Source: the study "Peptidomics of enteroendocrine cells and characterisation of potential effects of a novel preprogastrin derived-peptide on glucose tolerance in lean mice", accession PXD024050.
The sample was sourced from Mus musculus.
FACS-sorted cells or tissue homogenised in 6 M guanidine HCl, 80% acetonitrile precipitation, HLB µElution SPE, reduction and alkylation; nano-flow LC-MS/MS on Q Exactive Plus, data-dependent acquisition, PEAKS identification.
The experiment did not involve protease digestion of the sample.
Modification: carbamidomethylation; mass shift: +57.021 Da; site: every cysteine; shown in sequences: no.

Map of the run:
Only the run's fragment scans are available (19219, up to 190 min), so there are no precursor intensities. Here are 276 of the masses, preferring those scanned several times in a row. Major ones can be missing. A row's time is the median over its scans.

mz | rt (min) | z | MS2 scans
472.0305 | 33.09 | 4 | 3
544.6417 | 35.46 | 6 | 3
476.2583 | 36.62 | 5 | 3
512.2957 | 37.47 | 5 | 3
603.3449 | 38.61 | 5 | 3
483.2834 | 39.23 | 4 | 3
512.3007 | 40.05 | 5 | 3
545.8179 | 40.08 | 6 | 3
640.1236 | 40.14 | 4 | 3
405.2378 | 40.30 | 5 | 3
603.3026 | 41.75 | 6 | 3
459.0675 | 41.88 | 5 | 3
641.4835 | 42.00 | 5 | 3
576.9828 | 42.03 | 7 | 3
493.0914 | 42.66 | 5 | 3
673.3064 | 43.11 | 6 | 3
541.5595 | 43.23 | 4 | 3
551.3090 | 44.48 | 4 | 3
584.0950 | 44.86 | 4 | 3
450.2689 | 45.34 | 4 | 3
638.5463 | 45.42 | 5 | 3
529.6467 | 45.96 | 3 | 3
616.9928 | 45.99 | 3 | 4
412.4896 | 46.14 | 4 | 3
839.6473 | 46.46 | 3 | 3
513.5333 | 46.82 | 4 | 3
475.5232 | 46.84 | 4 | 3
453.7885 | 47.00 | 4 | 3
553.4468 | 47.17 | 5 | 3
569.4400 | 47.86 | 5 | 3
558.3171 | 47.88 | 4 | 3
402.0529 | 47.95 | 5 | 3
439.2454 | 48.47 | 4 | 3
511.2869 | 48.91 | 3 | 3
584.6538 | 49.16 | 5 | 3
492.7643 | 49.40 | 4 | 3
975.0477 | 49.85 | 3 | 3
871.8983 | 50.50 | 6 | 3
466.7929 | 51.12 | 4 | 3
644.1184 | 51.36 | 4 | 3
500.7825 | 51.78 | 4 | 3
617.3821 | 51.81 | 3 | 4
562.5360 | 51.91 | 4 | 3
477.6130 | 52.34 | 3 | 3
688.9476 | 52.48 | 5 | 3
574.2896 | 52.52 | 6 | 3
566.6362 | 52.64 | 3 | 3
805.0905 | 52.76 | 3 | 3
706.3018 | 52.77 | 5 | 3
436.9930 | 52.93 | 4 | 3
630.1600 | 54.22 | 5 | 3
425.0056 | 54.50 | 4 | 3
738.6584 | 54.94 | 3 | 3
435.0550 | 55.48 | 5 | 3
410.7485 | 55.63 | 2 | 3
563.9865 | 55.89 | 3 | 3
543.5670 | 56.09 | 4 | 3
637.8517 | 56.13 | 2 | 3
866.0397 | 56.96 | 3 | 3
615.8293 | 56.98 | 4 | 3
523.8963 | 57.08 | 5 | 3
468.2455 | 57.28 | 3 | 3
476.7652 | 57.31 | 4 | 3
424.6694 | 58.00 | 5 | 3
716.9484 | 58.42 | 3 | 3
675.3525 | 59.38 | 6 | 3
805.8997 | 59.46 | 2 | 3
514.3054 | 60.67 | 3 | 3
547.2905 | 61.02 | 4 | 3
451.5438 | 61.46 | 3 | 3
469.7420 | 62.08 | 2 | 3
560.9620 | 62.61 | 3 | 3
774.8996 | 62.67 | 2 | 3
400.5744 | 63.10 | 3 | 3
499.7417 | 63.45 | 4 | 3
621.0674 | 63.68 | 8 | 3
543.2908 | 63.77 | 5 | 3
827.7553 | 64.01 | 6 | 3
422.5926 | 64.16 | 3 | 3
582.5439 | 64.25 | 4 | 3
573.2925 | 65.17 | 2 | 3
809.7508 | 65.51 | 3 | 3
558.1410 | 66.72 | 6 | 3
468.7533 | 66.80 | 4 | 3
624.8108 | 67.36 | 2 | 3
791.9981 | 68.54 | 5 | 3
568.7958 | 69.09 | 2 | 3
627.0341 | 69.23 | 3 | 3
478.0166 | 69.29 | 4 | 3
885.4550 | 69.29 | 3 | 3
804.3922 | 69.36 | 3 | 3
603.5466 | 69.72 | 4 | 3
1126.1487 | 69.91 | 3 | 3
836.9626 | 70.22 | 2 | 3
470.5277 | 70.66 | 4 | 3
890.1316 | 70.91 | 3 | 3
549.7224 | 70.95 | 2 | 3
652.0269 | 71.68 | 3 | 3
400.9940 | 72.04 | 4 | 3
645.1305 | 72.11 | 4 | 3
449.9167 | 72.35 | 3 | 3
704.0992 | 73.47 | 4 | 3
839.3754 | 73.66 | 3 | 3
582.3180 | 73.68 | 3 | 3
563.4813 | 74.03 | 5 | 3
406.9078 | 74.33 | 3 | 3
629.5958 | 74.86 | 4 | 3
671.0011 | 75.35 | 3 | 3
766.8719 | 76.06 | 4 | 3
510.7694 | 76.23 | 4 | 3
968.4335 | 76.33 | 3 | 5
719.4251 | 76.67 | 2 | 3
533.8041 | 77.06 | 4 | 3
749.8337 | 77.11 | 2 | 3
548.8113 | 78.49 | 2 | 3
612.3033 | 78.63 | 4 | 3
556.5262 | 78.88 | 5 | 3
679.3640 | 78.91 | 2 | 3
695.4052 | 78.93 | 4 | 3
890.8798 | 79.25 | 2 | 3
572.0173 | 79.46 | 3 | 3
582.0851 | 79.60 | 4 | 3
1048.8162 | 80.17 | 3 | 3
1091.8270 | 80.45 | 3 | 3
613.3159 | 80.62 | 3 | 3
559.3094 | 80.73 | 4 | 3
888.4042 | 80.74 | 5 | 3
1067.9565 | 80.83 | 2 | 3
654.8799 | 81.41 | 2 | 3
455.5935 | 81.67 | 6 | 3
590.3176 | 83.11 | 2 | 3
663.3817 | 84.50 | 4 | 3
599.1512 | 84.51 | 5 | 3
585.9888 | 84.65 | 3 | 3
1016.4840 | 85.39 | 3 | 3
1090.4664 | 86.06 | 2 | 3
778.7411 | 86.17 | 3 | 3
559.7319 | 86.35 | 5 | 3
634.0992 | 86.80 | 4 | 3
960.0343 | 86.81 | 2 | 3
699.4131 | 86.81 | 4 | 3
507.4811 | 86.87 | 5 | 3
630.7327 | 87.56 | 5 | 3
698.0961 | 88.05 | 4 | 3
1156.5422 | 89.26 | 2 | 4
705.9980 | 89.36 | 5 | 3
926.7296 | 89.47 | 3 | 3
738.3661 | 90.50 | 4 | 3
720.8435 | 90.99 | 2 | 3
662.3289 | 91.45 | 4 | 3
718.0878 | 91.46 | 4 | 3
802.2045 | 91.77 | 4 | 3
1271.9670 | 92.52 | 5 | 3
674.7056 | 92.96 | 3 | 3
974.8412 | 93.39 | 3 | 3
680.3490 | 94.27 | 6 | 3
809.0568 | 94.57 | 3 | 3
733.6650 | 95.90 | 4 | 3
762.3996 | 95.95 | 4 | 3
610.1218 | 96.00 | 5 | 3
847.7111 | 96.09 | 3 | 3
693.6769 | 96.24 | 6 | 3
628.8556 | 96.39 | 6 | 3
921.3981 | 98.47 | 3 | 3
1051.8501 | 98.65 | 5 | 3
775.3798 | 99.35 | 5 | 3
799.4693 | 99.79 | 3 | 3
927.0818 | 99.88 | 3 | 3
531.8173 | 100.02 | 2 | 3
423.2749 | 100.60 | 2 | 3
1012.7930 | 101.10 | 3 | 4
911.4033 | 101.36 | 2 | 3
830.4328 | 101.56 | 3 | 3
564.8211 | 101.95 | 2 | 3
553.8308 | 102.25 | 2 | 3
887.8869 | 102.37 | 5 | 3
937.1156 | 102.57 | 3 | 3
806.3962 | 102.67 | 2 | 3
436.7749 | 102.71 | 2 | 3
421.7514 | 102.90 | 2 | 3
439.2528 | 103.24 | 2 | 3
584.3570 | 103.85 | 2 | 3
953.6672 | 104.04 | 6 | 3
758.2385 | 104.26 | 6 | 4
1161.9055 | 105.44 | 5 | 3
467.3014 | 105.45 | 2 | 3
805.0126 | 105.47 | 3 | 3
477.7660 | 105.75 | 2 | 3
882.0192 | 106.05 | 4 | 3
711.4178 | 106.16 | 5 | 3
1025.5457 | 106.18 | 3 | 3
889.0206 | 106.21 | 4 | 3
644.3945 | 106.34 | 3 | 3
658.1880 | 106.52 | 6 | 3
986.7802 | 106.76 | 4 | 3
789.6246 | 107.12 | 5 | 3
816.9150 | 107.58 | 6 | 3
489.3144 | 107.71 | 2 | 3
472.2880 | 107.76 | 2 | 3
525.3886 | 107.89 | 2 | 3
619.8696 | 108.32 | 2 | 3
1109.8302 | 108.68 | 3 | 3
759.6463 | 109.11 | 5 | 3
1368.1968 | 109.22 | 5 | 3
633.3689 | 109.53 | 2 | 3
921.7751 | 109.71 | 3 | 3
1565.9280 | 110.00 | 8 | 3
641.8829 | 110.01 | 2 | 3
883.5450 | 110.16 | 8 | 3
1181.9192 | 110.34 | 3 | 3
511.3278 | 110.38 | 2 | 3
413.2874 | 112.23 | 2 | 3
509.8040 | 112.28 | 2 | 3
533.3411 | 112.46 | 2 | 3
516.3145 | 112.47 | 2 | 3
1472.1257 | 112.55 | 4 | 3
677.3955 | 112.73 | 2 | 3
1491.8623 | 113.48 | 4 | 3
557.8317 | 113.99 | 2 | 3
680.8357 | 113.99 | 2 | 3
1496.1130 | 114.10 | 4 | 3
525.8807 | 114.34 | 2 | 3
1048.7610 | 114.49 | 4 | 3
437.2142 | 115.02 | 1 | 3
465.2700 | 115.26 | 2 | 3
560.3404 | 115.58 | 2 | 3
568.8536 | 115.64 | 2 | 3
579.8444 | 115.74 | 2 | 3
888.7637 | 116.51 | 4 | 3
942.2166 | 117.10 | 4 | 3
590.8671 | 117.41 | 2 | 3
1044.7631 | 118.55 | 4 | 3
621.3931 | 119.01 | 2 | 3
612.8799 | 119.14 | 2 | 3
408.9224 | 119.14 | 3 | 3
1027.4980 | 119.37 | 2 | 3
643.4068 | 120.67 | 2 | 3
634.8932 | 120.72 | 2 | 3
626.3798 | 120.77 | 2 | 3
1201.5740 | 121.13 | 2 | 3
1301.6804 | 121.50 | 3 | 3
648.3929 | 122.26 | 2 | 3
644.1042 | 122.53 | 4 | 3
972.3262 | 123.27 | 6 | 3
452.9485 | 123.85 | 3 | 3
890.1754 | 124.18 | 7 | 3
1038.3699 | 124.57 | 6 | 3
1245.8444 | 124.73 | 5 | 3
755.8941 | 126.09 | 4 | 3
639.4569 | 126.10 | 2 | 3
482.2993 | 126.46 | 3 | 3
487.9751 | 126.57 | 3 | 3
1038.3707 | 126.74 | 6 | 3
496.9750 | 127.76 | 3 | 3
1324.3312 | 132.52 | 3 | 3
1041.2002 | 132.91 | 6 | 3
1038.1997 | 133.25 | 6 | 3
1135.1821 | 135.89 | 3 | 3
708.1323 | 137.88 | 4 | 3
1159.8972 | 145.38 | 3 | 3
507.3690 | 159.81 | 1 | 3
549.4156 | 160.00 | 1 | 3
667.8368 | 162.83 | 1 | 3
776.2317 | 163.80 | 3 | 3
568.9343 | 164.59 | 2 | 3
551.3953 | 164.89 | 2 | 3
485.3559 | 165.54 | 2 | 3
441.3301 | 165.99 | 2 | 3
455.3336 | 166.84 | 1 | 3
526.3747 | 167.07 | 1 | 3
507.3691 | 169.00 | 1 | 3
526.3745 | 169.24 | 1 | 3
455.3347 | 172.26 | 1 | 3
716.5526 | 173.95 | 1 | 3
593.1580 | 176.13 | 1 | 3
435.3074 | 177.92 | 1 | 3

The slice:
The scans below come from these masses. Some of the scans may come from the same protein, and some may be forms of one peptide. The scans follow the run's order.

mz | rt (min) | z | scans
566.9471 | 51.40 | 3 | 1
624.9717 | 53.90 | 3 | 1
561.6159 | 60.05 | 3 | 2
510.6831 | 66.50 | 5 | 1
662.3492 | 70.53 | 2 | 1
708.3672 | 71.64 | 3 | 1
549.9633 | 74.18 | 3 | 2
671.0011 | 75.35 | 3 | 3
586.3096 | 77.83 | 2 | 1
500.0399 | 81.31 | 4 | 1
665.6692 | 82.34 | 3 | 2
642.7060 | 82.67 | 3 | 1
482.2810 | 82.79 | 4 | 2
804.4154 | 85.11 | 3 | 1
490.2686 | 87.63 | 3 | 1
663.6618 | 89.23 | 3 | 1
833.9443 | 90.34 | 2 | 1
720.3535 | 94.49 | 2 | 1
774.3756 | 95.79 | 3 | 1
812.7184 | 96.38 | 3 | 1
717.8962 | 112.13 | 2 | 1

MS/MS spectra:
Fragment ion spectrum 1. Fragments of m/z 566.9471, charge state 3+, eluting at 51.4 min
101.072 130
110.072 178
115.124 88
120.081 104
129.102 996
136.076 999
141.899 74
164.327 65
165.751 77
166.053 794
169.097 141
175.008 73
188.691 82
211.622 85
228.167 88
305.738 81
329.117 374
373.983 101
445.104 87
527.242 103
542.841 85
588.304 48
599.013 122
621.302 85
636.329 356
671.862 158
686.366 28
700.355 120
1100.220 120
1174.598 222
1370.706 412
ID: KGNYAERVGAGAPVYM[+15.9949]
Confidence: 90%
Other contenders: none in contention
Protein: Histone H2A type 2-A (Hist2h2aa1, Q6GSS7) (or a close relative)
Assigned peaks: 136.08: immonium Y | 166.05: y1 | 169.10: b2-NH3 | 329.12: y2 | 636.33: b13++ | 1174.60: b12 | 1370.71: b14

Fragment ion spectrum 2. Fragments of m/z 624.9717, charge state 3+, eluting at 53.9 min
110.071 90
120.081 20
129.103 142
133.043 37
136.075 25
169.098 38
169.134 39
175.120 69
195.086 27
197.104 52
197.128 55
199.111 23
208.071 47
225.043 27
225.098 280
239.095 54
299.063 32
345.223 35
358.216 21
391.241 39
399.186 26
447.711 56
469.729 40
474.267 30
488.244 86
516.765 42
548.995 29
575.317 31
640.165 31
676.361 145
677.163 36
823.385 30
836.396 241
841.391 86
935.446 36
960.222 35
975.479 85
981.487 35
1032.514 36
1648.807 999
ID: SHPRDFTPVCTTELGR
Confidence: 99%
Other contenders: none in contention
Protein: Peroxiredoxin-6 (Prdx6, O08709)
Assigned peaks: 110.07: immonium H | 120.08: immonium F | 133.04: immonium C(cam) | 169.13: internal PV-CO | 175.12: y1 | 197.10: a2 | 197.13: internal PV | 225.10: b2 | 345.22: y3 | 469.73: b8++ | 474.27: y4 | 516.77: y9++ | 575.32: y5 | 676.36: y6 | 823.39: b7-H2O | 836.40: y7 | 841.39: b7 | 935.45: y8 | 1032.51: y9 | 1648.81: y14

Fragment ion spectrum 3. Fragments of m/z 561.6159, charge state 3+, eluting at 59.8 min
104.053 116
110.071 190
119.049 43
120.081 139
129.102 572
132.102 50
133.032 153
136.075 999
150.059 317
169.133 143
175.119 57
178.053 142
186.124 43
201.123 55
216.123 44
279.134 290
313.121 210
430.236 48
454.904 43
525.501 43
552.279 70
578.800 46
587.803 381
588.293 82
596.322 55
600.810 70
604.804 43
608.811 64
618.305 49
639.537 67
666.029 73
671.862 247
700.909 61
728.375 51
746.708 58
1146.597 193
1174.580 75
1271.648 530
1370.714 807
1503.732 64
Compared with scan 1, the neutral mass is about 15.99 Da lighter. Shared peaks include scan 1's b12 and b14. Moved by the same mass: that scan's y1 to 150.06, y2 to 313.12.
ID: KGNYAERVGAGAPVYM
Confidence: 90%
Other contenders: none in contention
Protein: Histone H2A type 2-A (Hist2h2aa1, Q6GSS7) (or a close relative)
Assigned peaks: 104.05: immonium M | 136.08: immonium Y | 150.06: y1 | 186.12: b2 | 313.12: y2 | 552.28: b11++ | 578.80: b12-H2O++ | 587.80: b12++ | 1146.60: a12 | 1174.58: b12 | 1271.65: b13 | 1370.71: b14

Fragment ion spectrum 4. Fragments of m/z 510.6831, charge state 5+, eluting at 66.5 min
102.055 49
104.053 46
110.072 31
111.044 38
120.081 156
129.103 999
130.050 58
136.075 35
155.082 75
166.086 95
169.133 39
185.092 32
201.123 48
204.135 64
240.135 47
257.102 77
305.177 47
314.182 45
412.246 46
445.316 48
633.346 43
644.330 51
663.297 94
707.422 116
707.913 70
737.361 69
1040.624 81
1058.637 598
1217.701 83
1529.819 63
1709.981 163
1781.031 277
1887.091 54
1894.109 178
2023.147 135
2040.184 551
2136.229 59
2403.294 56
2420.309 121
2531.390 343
ID: [+42.0106]-SEKFEVKDLNMKPGMSLKIKGK
Confidence: 90%
Other contenders: none in contention
Protein: Galectin-2 (Lgals2, Q9CQW5)
Assigned peaks: 102.06: a1 | 104.05: immonium M | 120.08: immonium F | 129.10: y1-H2O | 130.05: b1 | 185.09: b3-H2O++ | 204.14: y2 | 445.32: y4 | 663.30: b5 | 1040.62: y10-H2O | 1058.64: y10 | 1887.09: y17 | 2403.29: b21 | 2420.31: y21

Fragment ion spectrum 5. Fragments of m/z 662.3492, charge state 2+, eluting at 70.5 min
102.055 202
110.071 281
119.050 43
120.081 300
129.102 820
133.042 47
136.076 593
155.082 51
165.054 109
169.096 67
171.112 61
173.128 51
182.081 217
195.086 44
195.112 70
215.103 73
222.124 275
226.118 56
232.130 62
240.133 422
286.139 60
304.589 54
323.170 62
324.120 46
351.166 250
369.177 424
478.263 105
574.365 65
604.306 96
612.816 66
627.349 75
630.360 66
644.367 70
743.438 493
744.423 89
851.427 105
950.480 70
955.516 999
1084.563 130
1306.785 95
ID: [-17.0265]-QKEPDLRLENV
Confidence: 95%
Other contenders: none in contention
Protein: Secretogranin-2 (Scg2, Q03517)
Assigned peaks: 102.06: immonium E | 215.10: y2-NH3 | 222.12: b2-H2O | 232.13: y2 | 240.13: b2 | 351.17: b3-H2O | 369.18: b3 | 478.26: y8++ | 630.36: y5 | 743.44: y6 | 955.52: y8 | 1084.56: y9

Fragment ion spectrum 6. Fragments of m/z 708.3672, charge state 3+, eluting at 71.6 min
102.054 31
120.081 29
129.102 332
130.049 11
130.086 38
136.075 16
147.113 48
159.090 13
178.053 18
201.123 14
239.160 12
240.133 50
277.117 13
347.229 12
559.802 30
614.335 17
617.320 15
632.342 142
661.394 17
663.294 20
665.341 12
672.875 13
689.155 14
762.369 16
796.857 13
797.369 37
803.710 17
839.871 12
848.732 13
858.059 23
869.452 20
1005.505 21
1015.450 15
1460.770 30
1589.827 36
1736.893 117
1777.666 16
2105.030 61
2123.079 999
Against scan 4, the neutral mass is about 426.30 Da lighter. Recurring here: scan 4's b1 and b5. Shifted by that mass: that scan's y10 to 632.34 (y6 here), y17 to 1460.77 (y13 here).
ID: [+42.0106]-SEKFEVKDLNMKPGMSLK
Confidence: 99%
Other contenders: none in contention
Protein: Galectin-2 (Lgals2, Q9CQW5)
Assigned peaks: 102.05: a1 | 120.08: immonium F | 129.10: y1-H2O | 130.05: b1 | 130.09: y1-NH3 | 147.11: y1 | 347.23: y3 | 559.80: y10++ | 614.34: y6-H2O | 617.32: y11++ | 632.34: y6 | 663.29: b5 | 762.37: b6 | 1005.51: b8 | 1460.77: y13 | 1589.83: y14 | 1736.89: y15 | 2123.08: precursor

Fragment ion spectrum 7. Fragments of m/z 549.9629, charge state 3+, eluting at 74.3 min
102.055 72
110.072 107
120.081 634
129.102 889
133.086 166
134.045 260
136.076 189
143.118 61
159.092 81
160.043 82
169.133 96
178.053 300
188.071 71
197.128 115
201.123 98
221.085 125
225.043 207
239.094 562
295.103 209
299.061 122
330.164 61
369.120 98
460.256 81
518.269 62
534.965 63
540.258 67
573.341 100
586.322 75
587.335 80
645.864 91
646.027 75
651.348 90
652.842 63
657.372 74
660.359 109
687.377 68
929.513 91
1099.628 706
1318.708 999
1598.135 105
ID: KPYALNLEKNFPVD
Confidence: 99%
Other contenders: none in contention
Protein: Secretogranin-2 (Scg2, Q03517)
Assigned peaks: 102.06: immonium E | 120.08: immonium F | 134.05: y1 | 136.08: immonium Y | 330.16: y3 | 460.26: b4 | 573.34: b5 | 586.32: b10++ | 651.35: b11-NH3++ | 687.38: b6 | 929.51: b8 | 1318.71: b11

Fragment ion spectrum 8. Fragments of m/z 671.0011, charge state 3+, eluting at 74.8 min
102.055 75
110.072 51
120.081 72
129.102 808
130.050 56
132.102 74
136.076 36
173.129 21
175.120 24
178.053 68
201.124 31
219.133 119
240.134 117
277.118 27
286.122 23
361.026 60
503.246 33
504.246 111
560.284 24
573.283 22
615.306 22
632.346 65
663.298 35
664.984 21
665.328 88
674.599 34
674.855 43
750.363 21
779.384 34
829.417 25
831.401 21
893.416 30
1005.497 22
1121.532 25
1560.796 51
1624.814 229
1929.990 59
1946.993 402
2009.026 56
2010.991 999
Against scan 6, this peptide measures about 112.10 Da lighter. The peaks in common include scan 6's b1, b5 and b8. Moved by the same mass: that scan's y15 to 1624.81 (y14 here).
ID: [+42.0106]-SEKFEVKDLNM[+15.9949]KPGMSL
Confidence: 99%
Other contenders: none in contention
Protein: Galectin-2 (Lgals2, Q9CQW5)
Assigned peaks: 102.06: a1 | 120.08: immonium F | 130.05: b1 | 132.10: y1 | 201.12: y2-H2O | 219.13: y2 | 286.12: internal PGM | 503.25: b8++ | 504.25: y5 | 615.31: y6-NH3 | 632.35: y6 | 663.30: b5 | 665.33: precursor-NH3+++ | 674.86: y12++ | 779.38: y7 | 829.42: y8-CH4SO | 831.40: b14++ | 893.42: y8 | 1005.50: b8 | 1121.53: y10 | 1624.81: y14 | 2010.99: precursor

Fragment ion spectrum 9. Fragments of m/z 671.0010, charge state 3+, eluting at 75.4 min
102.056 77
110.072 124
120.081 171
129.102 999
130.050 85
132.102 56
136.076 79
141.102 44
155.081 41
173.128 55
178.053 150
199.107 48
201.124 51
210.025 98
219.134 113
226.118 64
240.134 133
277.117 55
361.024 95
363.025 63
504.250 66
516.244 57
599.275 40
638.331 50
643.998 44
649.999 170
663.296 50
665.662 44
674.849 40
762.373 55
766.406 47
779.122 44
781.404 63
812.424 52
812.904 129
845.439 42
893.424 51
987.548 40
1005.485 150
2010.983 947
The same precursor as scan 8. The peaks in common include scan 8's b1, b5, b8, y1, y2, y5, y8 and y12++.
ID: [+42.0106]-SEKFEVKDLNM[+15.9949]KPGMSL
Confidence: 95%
Other contenders: none in contention
Protein: Galectin-2 (Lgals2, Q9CQW5)
Assigned peaks: 102.06: a1 | 120.08: immonium F | 130.05: b1 | 132.10: y1 | 201.12: y2-H2O | 219.13: y2 | 504.25: y5 | 516.24: b4-H2O | 663.30: b5 | 674.85: y12++ | 762.37: b6 | 812.90: y14++ | 893.42: y8 | 1005.49: b8 | 2010.98: precursor

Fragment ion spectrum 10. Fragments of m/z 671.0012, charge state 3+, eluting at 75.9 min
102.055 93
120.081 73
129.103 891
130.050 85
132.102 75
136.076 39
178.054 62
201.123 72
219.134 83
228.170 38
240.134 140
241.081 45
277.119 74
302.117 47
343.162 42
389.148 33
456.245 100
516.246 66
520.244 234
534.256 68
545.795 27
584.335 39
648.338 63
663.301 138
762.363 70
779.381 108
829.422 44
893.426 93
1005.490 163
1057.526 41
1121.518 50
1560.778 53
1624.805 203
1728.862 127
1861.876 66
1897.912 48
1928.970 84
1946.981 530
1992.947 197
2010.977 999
The same precursor as scan 8. A modification may sit on another residue here, which would move the fragments between the two sites. The peaks in common include scan 8's b1, b5, b8, y1, y2, y7, y8 and y14.
ID: [+42.0106]-SEKFEVKDLNMKPGM[+15.9949]SL
Confidence: 75%
Other contenders: [+42.0106]-SEKFEVKDLNMKP[+15.9949]GMSL (25%)
The site of the modification is ambiguous.
Protein: Galectin-2 (Lgals2, Q9CQW5)
Assigned peaks (best match): 102.06: a1 | 120.08: immonium F | 130.05: b1 | 132.10: y1 | 201.12: y2-H2O | 219.13: y2 | 241.08: b2-H2O | 302.12: internal PGM[+15.9949] | 343.16: internal DLN | 389.15: internal PGM[+15.9949]S | 456.25: y5-CH4SO | 516.25: b4-H2O | 520.24: y5 | 534.26: b4 | 648.34: y6 | 663.30: b5 | 762.36: b6 | 779.38: y7 | 829.42: y8-CH4SO | 893.43: y8 | 1005.49: b8 | 1624.81: y14 | 1728.86: b15-CH4SO | 1861.88: b16-H2O

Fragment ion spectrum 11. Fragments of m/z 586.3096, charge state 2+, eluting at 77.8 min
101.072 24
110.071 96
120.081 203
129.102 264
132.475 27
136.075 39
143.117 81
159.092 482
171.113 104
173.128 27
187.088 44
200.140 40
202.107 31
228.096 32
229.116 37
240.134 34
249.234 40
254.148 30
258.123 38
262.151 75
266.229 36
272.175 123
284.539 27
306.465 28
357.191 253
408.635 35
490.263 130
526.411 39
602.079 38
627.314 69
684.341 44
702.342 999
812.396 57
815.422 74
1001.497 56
ID: VAWIPDVESR
Confidence: 95%
Other contenders: none in contention
Protein: Secretogranin-2 (Scg2, Q03517)
Assigned peaks: 143.12: a2 | 159.09: immonium W | 171.11: b2 | 229.12: internal VE | 258.12: internal AW | 262.15: y2 | 357.19: b3 | 490.26: y4 | 684.34: y6-H2O | 702.34: y6 | 815.42: y7 | 1001.50: y8

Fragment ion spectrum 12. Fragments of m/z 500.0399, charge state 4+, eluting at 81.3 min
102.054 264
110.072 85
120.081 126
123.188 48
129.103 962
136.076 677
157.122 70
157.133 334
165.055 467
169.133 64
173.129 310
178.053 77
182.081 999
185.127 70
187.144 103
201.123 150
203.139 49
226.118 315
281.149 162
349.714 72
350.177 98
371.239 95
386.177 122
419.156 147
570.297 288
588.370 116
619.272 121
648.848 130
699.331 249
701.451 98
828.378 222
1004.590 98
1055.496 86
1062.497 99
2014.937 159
ID: AIRNDEELNKLLGKVTIA
Confidence: 90%
Other contenders: none in contention
Protein: Histone H2A type 2-A (Hist2h2aa1, Q6GSS7) (or a close relative)
Assigned peaks: 102.05: immonium E | 157.13: a2 | 185.13: b2 | 203.14: y2 | 350.18: b6++ | 386.18: internal RND | 570.30: b5 | 588.37: y6 | 648.85: b11++ | 699.33: b6 | 701.45: y7 | 828.38: b7 | 1055.50: b9

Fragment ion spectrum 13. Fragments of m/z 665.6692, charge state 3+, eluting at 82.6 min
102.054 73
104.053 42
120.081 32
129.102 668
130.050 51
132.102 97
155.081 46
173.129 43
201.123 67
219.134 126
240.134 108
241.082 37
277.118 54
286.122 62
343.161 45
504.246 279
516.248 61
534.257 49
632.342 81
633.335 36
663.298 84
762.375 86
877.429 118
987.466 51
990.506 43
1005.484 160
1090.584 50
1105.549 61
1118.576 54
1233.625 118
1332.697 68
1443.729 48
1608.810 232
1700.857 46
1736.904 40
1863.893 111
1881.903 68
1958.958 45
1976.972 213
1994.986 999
Compared with scan 9, this peptide measures about 16.00 Da lighter. Recurring here: scan 9's b1, b5, b6, b8, y1, y2 and y5. Moved by the same mass: scan 9's y8 to 877.43.
ID: [+42.0106]-SEKFEVKDLNMKPGMSL
Confidence: 99%
Other contenders: none in contention
Protein: Galectin-2 (Lgals2, Q9CQW5)
Assigned peaks: 102.05: a1 | 104.05: immonium M | 120.08: immonium F | 130.05: b1 | 132.10: y1 | 155.08: internal PG | 201.12: y2-H2O | 219.13: y2 | 241.08: b2-H2O | 277.12: internal FE | 286.12: internal PGM | 343.16: internal DLN | 504.25: y5 | 516.25: b4-H2O | 534.26: b4 | 632.34: y6 | 663.30: b5 | 762.38: b6 | 877.43: y8 | 987.47: b8-H2O | 990.51: y9 | 1005.48: b8 | 1090.58: a9 | 1105.55: y10 | 1118.58: b9 | 1233.63: y11 | 1332.70: y12 | 1443.73: y13-H2O | 1608.81: y14 | 1736.90: y15 | 1863.89: b16 | 1994.99: precursor

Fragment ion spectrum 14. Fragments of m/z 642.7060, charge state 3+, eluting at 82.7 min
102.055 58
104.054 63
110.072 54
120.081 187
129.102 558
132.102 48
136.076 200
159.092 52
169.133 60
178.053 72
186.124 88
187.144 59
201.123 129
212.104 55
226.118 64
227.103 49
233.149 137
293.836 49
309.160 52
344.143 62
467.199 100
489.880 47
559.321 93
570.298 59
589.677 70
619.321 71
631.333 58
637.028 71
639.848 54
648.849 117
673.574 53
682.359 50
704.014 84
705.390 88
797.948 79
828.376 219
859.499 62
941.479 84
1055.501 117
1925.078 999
Against scan 12, this peptide measures about 71.03 Da lighter. Recurring here: scan 12's b5, b7, b9 and b11++. Shifted by that mass: scan 12's y2 to 132.10 (y1 here).
ID: AIRNDEELNKLLGKVTI
Confidence: 99%
Other contenders: none in contention
Protein: Histone H2A type 2-A (Hist2h2aa1, Q6GSS7) (or a close relative)
Assigned peaks: 102.06: immonium E | 132.10: y1 | 233.15: y2 | 570.30: b5 | 637.03: precursor-NH3+++ | 639.85: b11-H2O++ | 648.85: b11++ | 705.39: b12++ | 797.95: b14++ | 828.38: b7 | 1055.50: b9

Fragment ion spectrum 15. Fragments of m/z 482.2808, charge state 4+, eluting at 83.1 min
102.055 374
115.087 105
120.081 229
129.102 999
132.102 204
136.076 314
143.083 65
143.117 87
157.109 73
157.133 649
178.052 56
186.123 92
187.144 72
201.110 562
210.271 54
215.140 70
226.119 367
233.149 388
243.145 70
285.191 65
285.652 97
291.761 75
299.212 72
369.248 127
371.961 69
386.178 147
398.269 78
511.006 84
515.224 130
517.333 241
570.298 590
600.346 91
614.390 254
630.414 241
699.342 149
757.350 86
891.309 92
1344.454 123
The same neutral mass as scan 14, in a different charge state and at about the same time. Shared peaks include scan 14's b5, y1 and y2.
ID: AIRNDEELNKLLGKVTI
Confidence: 90%
Other contenders: none in contention
Protein: Histone H2A type 2-A (Hist2h2aa1, Q6GSS7) (or a close relative)
Assigned peaks: 102.06: immonium E | 132.10: y1 | 157.13: a2 | 215.14: y2-H2O | 233.15: y2 | 285.19: internal GKV | 285.65: b5++ | 386.18: internal RND | 517.33: y5 | 570.30: b5 | 614.39: y11++ | 630.41: y6 | 699.34: b6

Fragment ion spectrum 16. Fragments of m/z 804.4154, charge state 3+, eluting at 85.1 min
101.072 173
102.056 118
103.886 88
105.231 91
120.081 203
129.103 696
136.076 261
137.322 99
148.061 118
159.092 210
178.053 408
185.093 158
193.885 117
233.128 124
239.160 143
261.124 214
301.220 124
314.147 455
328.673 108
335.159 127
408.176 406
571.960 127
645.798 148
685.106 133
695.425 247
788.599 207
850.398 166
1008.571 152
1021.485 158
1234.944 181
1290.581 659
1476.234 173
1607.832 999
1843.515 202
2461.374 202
ID: ANQIPKVAWIPDVESRQAPYE
Confidence: 90%
Other contenders: none in contention
Protein: Secretogranin-2 (Scg2, Q03517)
Assigned peaks: 101.07: immonium Q | 102.06: immonium E | 136.08: immonium Y | 148.06: y1 | 159.09: immonium W | 314.15: b3 | 408.18: y3 | 645.80: y11++ | 695.43: internal PKVAWI | 850.40: y7 | 1008.57: b9 | 1290.58: y11

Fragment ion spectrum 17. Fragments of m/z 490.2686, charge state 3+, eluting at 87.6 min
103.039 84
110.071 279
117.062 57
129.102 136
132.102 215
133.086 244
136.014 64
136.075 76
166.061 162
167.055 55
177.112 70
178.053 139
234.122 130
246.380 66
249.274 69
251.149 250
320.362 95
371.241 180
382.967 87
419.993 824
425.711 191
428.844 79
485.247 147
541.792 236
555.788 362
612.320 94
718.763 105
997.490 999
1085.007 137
ID: IHNDVDRFLINL
Confidence: 98%
Other contenders: none in contention
Protein: Galectin-2 (Lgals2, Q9CQW5)
Assigned peaks: 110.07: immonium H | 132.10: y1 | 251.15: b2 | 425.71: b7++ | 555.79: b9++ | 997.49: b8

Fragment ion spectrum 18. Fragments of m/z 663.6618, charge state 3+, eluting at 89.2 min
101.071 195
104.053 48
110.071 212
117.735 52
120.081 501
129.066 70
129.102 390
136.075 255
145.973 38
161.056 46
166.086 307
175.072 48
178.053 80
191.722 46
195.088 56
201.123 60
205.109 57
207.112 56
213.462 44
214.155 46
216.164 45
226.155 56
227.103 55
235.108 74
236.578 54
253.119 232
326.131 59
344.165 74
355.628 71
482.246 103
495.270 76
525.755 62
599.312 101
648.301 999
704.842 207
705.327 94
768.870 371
ID: GHNQLHYLSMGGLQISSF
Confidence: 99%
Other contenders: none in contention
Protein: Galectin-2 (Lgals2, Q9CQW5)
Assigned peaks: 101.07: immonium Q | 104.05: immonium M | 110.07: immonium H | 120.08: immonium F | 136.08: immonium Y | 166.09: y1 | 175.07: internal SS | 195.09: b2 | 201.12: internal LS | 235.11: y2-H2O | 253.12: y2 | 344.17: b6++ | 482.25: b8++ | 525.76: b9++ | 648.30: b12++ | 704.84: b13++ | 768.87: b14++

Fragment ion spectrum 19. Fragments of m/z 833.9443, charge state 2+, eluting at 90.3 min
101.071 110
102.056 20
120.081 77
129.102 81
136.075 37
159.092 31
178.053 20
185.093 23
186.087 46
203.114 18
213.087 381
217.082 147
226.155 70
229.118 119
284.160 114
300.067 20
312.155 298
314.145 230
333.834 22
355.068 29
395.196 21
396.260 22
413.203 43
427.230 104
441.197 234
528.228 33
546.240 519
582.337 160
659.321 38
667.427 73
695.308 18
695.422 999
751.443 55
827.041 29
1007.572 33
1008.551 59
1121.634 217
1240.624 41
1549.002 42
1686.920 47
Compared with scan 16, the neutral mass is about 744.35 Da lighter. Shared peaks include that scan's b3 and b9. Shifted by that mass: scan 16's y11 to 546.24 (y5 here).
ID: ANQIPKVAWIPDVES
Confidence: 90%
Other contenders: none in contention
Protein: Secretogranin-2 (Scg2, Q03517)
Assigned peaks: 101.07: immonium Q | 102.06: immonium E | 159.09: immonium W | 186.09: b2 | 217.08: y2-H2O | 312.16: internal PDV | 314.15: b3 | 396.26: internal PKVA | 427.23: b4 | 441.20: internal PDVE | 528.23: y5-H2O | 546.24: y5 | 582.34: internal PKVAW | 659.32: y6 | 695.42: internal PKVAWI | 751.44: b7 | 1008.55: b9 | 1121.63: b10

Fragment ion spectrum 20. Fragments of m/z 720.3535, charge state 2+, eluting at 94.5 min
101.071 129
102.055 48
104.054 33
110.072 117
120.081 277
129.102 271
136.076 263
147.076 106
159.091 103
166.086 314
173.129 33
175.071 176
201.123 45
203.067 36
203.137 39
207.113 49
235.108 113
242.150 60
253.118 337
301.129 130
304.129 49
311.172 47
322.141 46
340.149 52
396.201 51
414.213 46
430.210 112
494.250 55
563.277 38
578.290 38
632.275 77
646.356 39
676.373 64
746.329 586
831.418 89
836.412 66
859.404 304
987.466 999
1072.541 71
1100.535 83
Against scan 18, the neutral mass is about 549.27 Da lighter. The peaks in common include scan 18's y1 and y2. Shifted by that mass, divided by the ion's charge: scan 18's b13++ to 430.21 (b8++ here).
ID: HYLSMGGLQISSF
Confidence: 99%
Other contenders: none in contention
Protein: Galectin-2 (Lgals2, Q9CQW5)
Assigned peaks: 101.07: immonium Q | 104.05: immonium M | 110.07: immonium H | 120.08: immonium F | 136.08: immonium Y | 147.08: internal SS-CO | 166.09: y1 | 173.13: internal LS-CO | 175.07: internal SS | 201.12: internal LS | 235.11: y2-H2O | 242.15: internal LQ | 253.12: y2 | 301.13: b2 | 322.14: y3-H2O | 340.15: y3 | 396.20: b3-H2O | 414.21: b3 | 430.21: b8++ | 563.28: y5-H2O | 676.37: y6-H2O | 746.33: b7 | 831.42: a8 | 859.40: b8 | 987.47: b9

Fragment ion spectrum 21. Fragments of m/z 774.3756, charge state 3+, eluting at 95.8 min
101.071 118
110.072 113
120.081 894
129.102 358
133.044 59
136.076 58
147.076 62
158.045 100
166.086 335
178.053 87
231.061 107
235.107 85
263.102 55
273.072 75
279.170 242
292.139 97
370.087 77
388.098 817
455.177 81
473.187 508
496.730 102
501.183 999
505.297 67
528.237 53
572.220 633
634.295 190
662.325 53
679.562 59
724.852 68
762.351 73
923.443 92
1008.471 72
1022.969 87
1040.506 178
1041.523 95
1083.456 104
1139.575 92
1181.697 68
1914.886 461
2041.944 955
ID: PGHLQEGFGCVVTNRFDQLF
Confidence: 90%
Other contenders: none in contention
Protein: SERPINE1 mRNA-binding protein 1 (Serbp1, Q9CY58)
Assigned peaks: 101.07: immonium Q | 110.07: immonium H | 120.08: immonium F | 133.04: immonium C(cam) | 166.09: y1 | 279.17: y2 | 292.14: b3 | 662.33: b6 | 923.44: b9 | 1040.51: y8 | 1083.46: b10 | 1139.58: y9 | 1914.89: b17

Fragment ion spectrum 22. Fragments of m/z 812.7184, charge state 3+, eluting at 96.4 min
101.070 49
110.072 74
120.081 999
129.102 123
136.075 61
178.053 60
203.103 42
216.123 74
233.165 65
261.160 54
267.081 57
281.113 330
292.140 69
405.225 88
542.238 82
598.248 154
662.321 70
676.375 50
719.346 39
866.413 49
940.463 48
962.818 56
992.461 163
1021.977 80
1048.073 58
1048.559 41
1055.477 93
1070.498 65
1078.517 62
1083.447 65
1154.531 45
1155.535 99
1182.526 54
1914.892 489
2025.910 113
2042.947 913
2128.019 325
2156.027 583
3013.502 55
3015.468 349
Compared with scan 21, this peptide measures about 115.03 Da heavier. Recurring here: scan 21's b3, b6 and b17. Shifted by that mass: that scan's y1 to 281.11 (y2 here), y8 to 1155.54 (y9 here).
ID: PGHLQEGFGCVVTNRFDQLFD
Confidence: 99%
Other contenders: none in contention
Protein: SERPINE1 mRNA-binding protein 1 (Serbp1, Q9CY58)
Assigned peaks: 101.07: immonium Q | 110.07: immonium H | 120.08: immonium F | 233.17: internal LF-CO | 261.16: internal LF | 281.11: y2 | 292.14: b3 | 405.23: b4 | 542.24: b10++ | 662.32: b6 | 719.35: b7 | 866.41: b8 | 940.46: y7 | 1021.98: b18++ | 1078.52: b19++ | 1155.54: y9 | 1182.53: b11 | 1914.89: b17 | 2025.91: b18-NH3 | 2042.95: b18 | 2156.03: b19

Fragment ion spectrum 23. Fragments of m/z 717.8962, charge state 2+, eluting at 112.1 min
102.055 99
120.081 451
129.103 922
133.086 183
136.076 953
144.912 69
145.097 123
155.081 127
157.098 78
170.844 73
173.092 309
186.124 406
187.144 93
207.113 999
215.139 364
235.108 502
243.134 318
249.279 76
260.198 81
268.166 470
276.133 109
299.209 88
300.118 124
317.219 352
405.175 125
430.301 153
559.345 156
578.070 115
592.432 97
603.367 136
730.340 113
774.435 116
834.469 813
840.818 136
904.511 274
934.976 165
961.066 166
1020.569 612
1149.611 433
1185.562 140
ID: ATLESVFQELGKL
Confidence: 99%
Other contenders: none in contention
Protein: Secretogranin-2 (Scg2, Q03517)
Assigned peaks: 102.06: immonium E | 120.08: immonium F | 145.10: a2 | 155.08: b2-H2O | 173.09: b2 | 260.20: y2 | 268.17: b3-H2O | 299.21: y3-H2O | 317.22: y3 | 405.18: internal FQE | 430.30: y4 | 559.35: y5 | 834.47: y7 | 1020.57: y9 | 1149.61: y10

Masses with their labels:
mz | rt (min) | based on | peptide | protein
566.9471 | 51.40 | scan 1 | KGNYAERVGAGAPVYM[+15.9949] | Hist2h2aa1 (or a close relative)
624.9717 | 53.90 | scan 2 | SHPRDFTPVCTTELGR | Prdx6
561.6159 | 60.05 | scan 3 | KGNYAERVGAGAPVYM | Hist2h2aa1 (or a close relative)
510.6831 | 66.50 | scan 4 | [+42.0106]-SEKFEVKDLNMKPGMSLKIKGK | Lgals2
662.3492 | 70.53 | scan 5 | [-17.0265]-QKEPDLRLENV | Scg2
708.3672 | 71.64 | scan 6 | [+42.0106]-SEKFEVKDLNMKPGMSLK | Lgals2
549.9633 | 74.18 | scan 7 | KPYALNLEKNFPVD | Scg2
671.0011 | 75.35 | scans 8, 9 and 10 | [+42.0106]-SEKFEVKDLNM[+15.9949]KPGMSL | Lgals2
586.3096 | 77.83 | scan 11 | VAWIPDVESR | Scg2
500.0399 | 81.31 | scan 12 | AIRNDEELNKLLGKVTIA | Hist2h2aa1 (or a close relative)
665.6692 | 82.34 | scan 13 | [+42.0106]-SEKFEVKDLNMKPGMSL | Lgals2
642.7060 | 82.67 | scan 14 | AIRNDEELNKLLGKVTI | Hist2h2aa1 (or a close relative)
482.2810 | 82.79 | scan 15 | AIRNDEELNKLLGKVTI | Hist2h2aa1 (or a close relative)
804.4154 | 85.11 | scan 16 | ANQIPKVAWIPDVESRQAPYE | Scg2
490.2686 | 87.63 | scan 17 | IHNDVDRFLINL | Lgals2
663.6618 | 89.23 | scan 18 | GHNQLHYLSMGGLQISSF | Lgals2
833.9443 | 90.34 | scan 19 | ANQIPKVAWIPDVES | Scg2
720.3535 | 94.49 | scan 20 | HYLSMGGLQISSF | Lgals2
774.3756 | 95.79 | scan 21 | PGHLQEGFGCVVTNRFDQLF | Serbp1
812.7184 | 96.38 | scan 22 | PGHLQEGFGCVVTNRFDQLFD | Serbp1
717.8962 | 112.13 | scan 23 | ATLESVFQELGKL | Scg2

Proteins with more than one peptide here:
- Scans 1, 3, 12, 14 and 15: 3 peptides of Histone H2A type 2-A (Hist2h2aa1, Q6GSS7). These scans cover residues 37-52 and 87-104 of its 130 residues. Each could also come from a close relative.
- Scans 4, 6, 8, 9, 10, 13, 17, 18 and 20: 6 peptides of Galectin-2 (Lgals2, Q9CQW5). These scans cover residues 2-35 and 110-127 of its 130 residues.
- Scans 5, 7, 11, 16, 19 and 23: 6 peptides of Secretogranin-2 (Scg2, Q03517). These scans cover residues 37-47, 135-148, 198-210 and 477-497 of its 617 residues.
- Scans 21 and 22: 2 peptides of SERPINE1 mRNA-binding protein 1 (Serbp1, Q9CY58). These scans cover residues 2-22 of its 407 residues.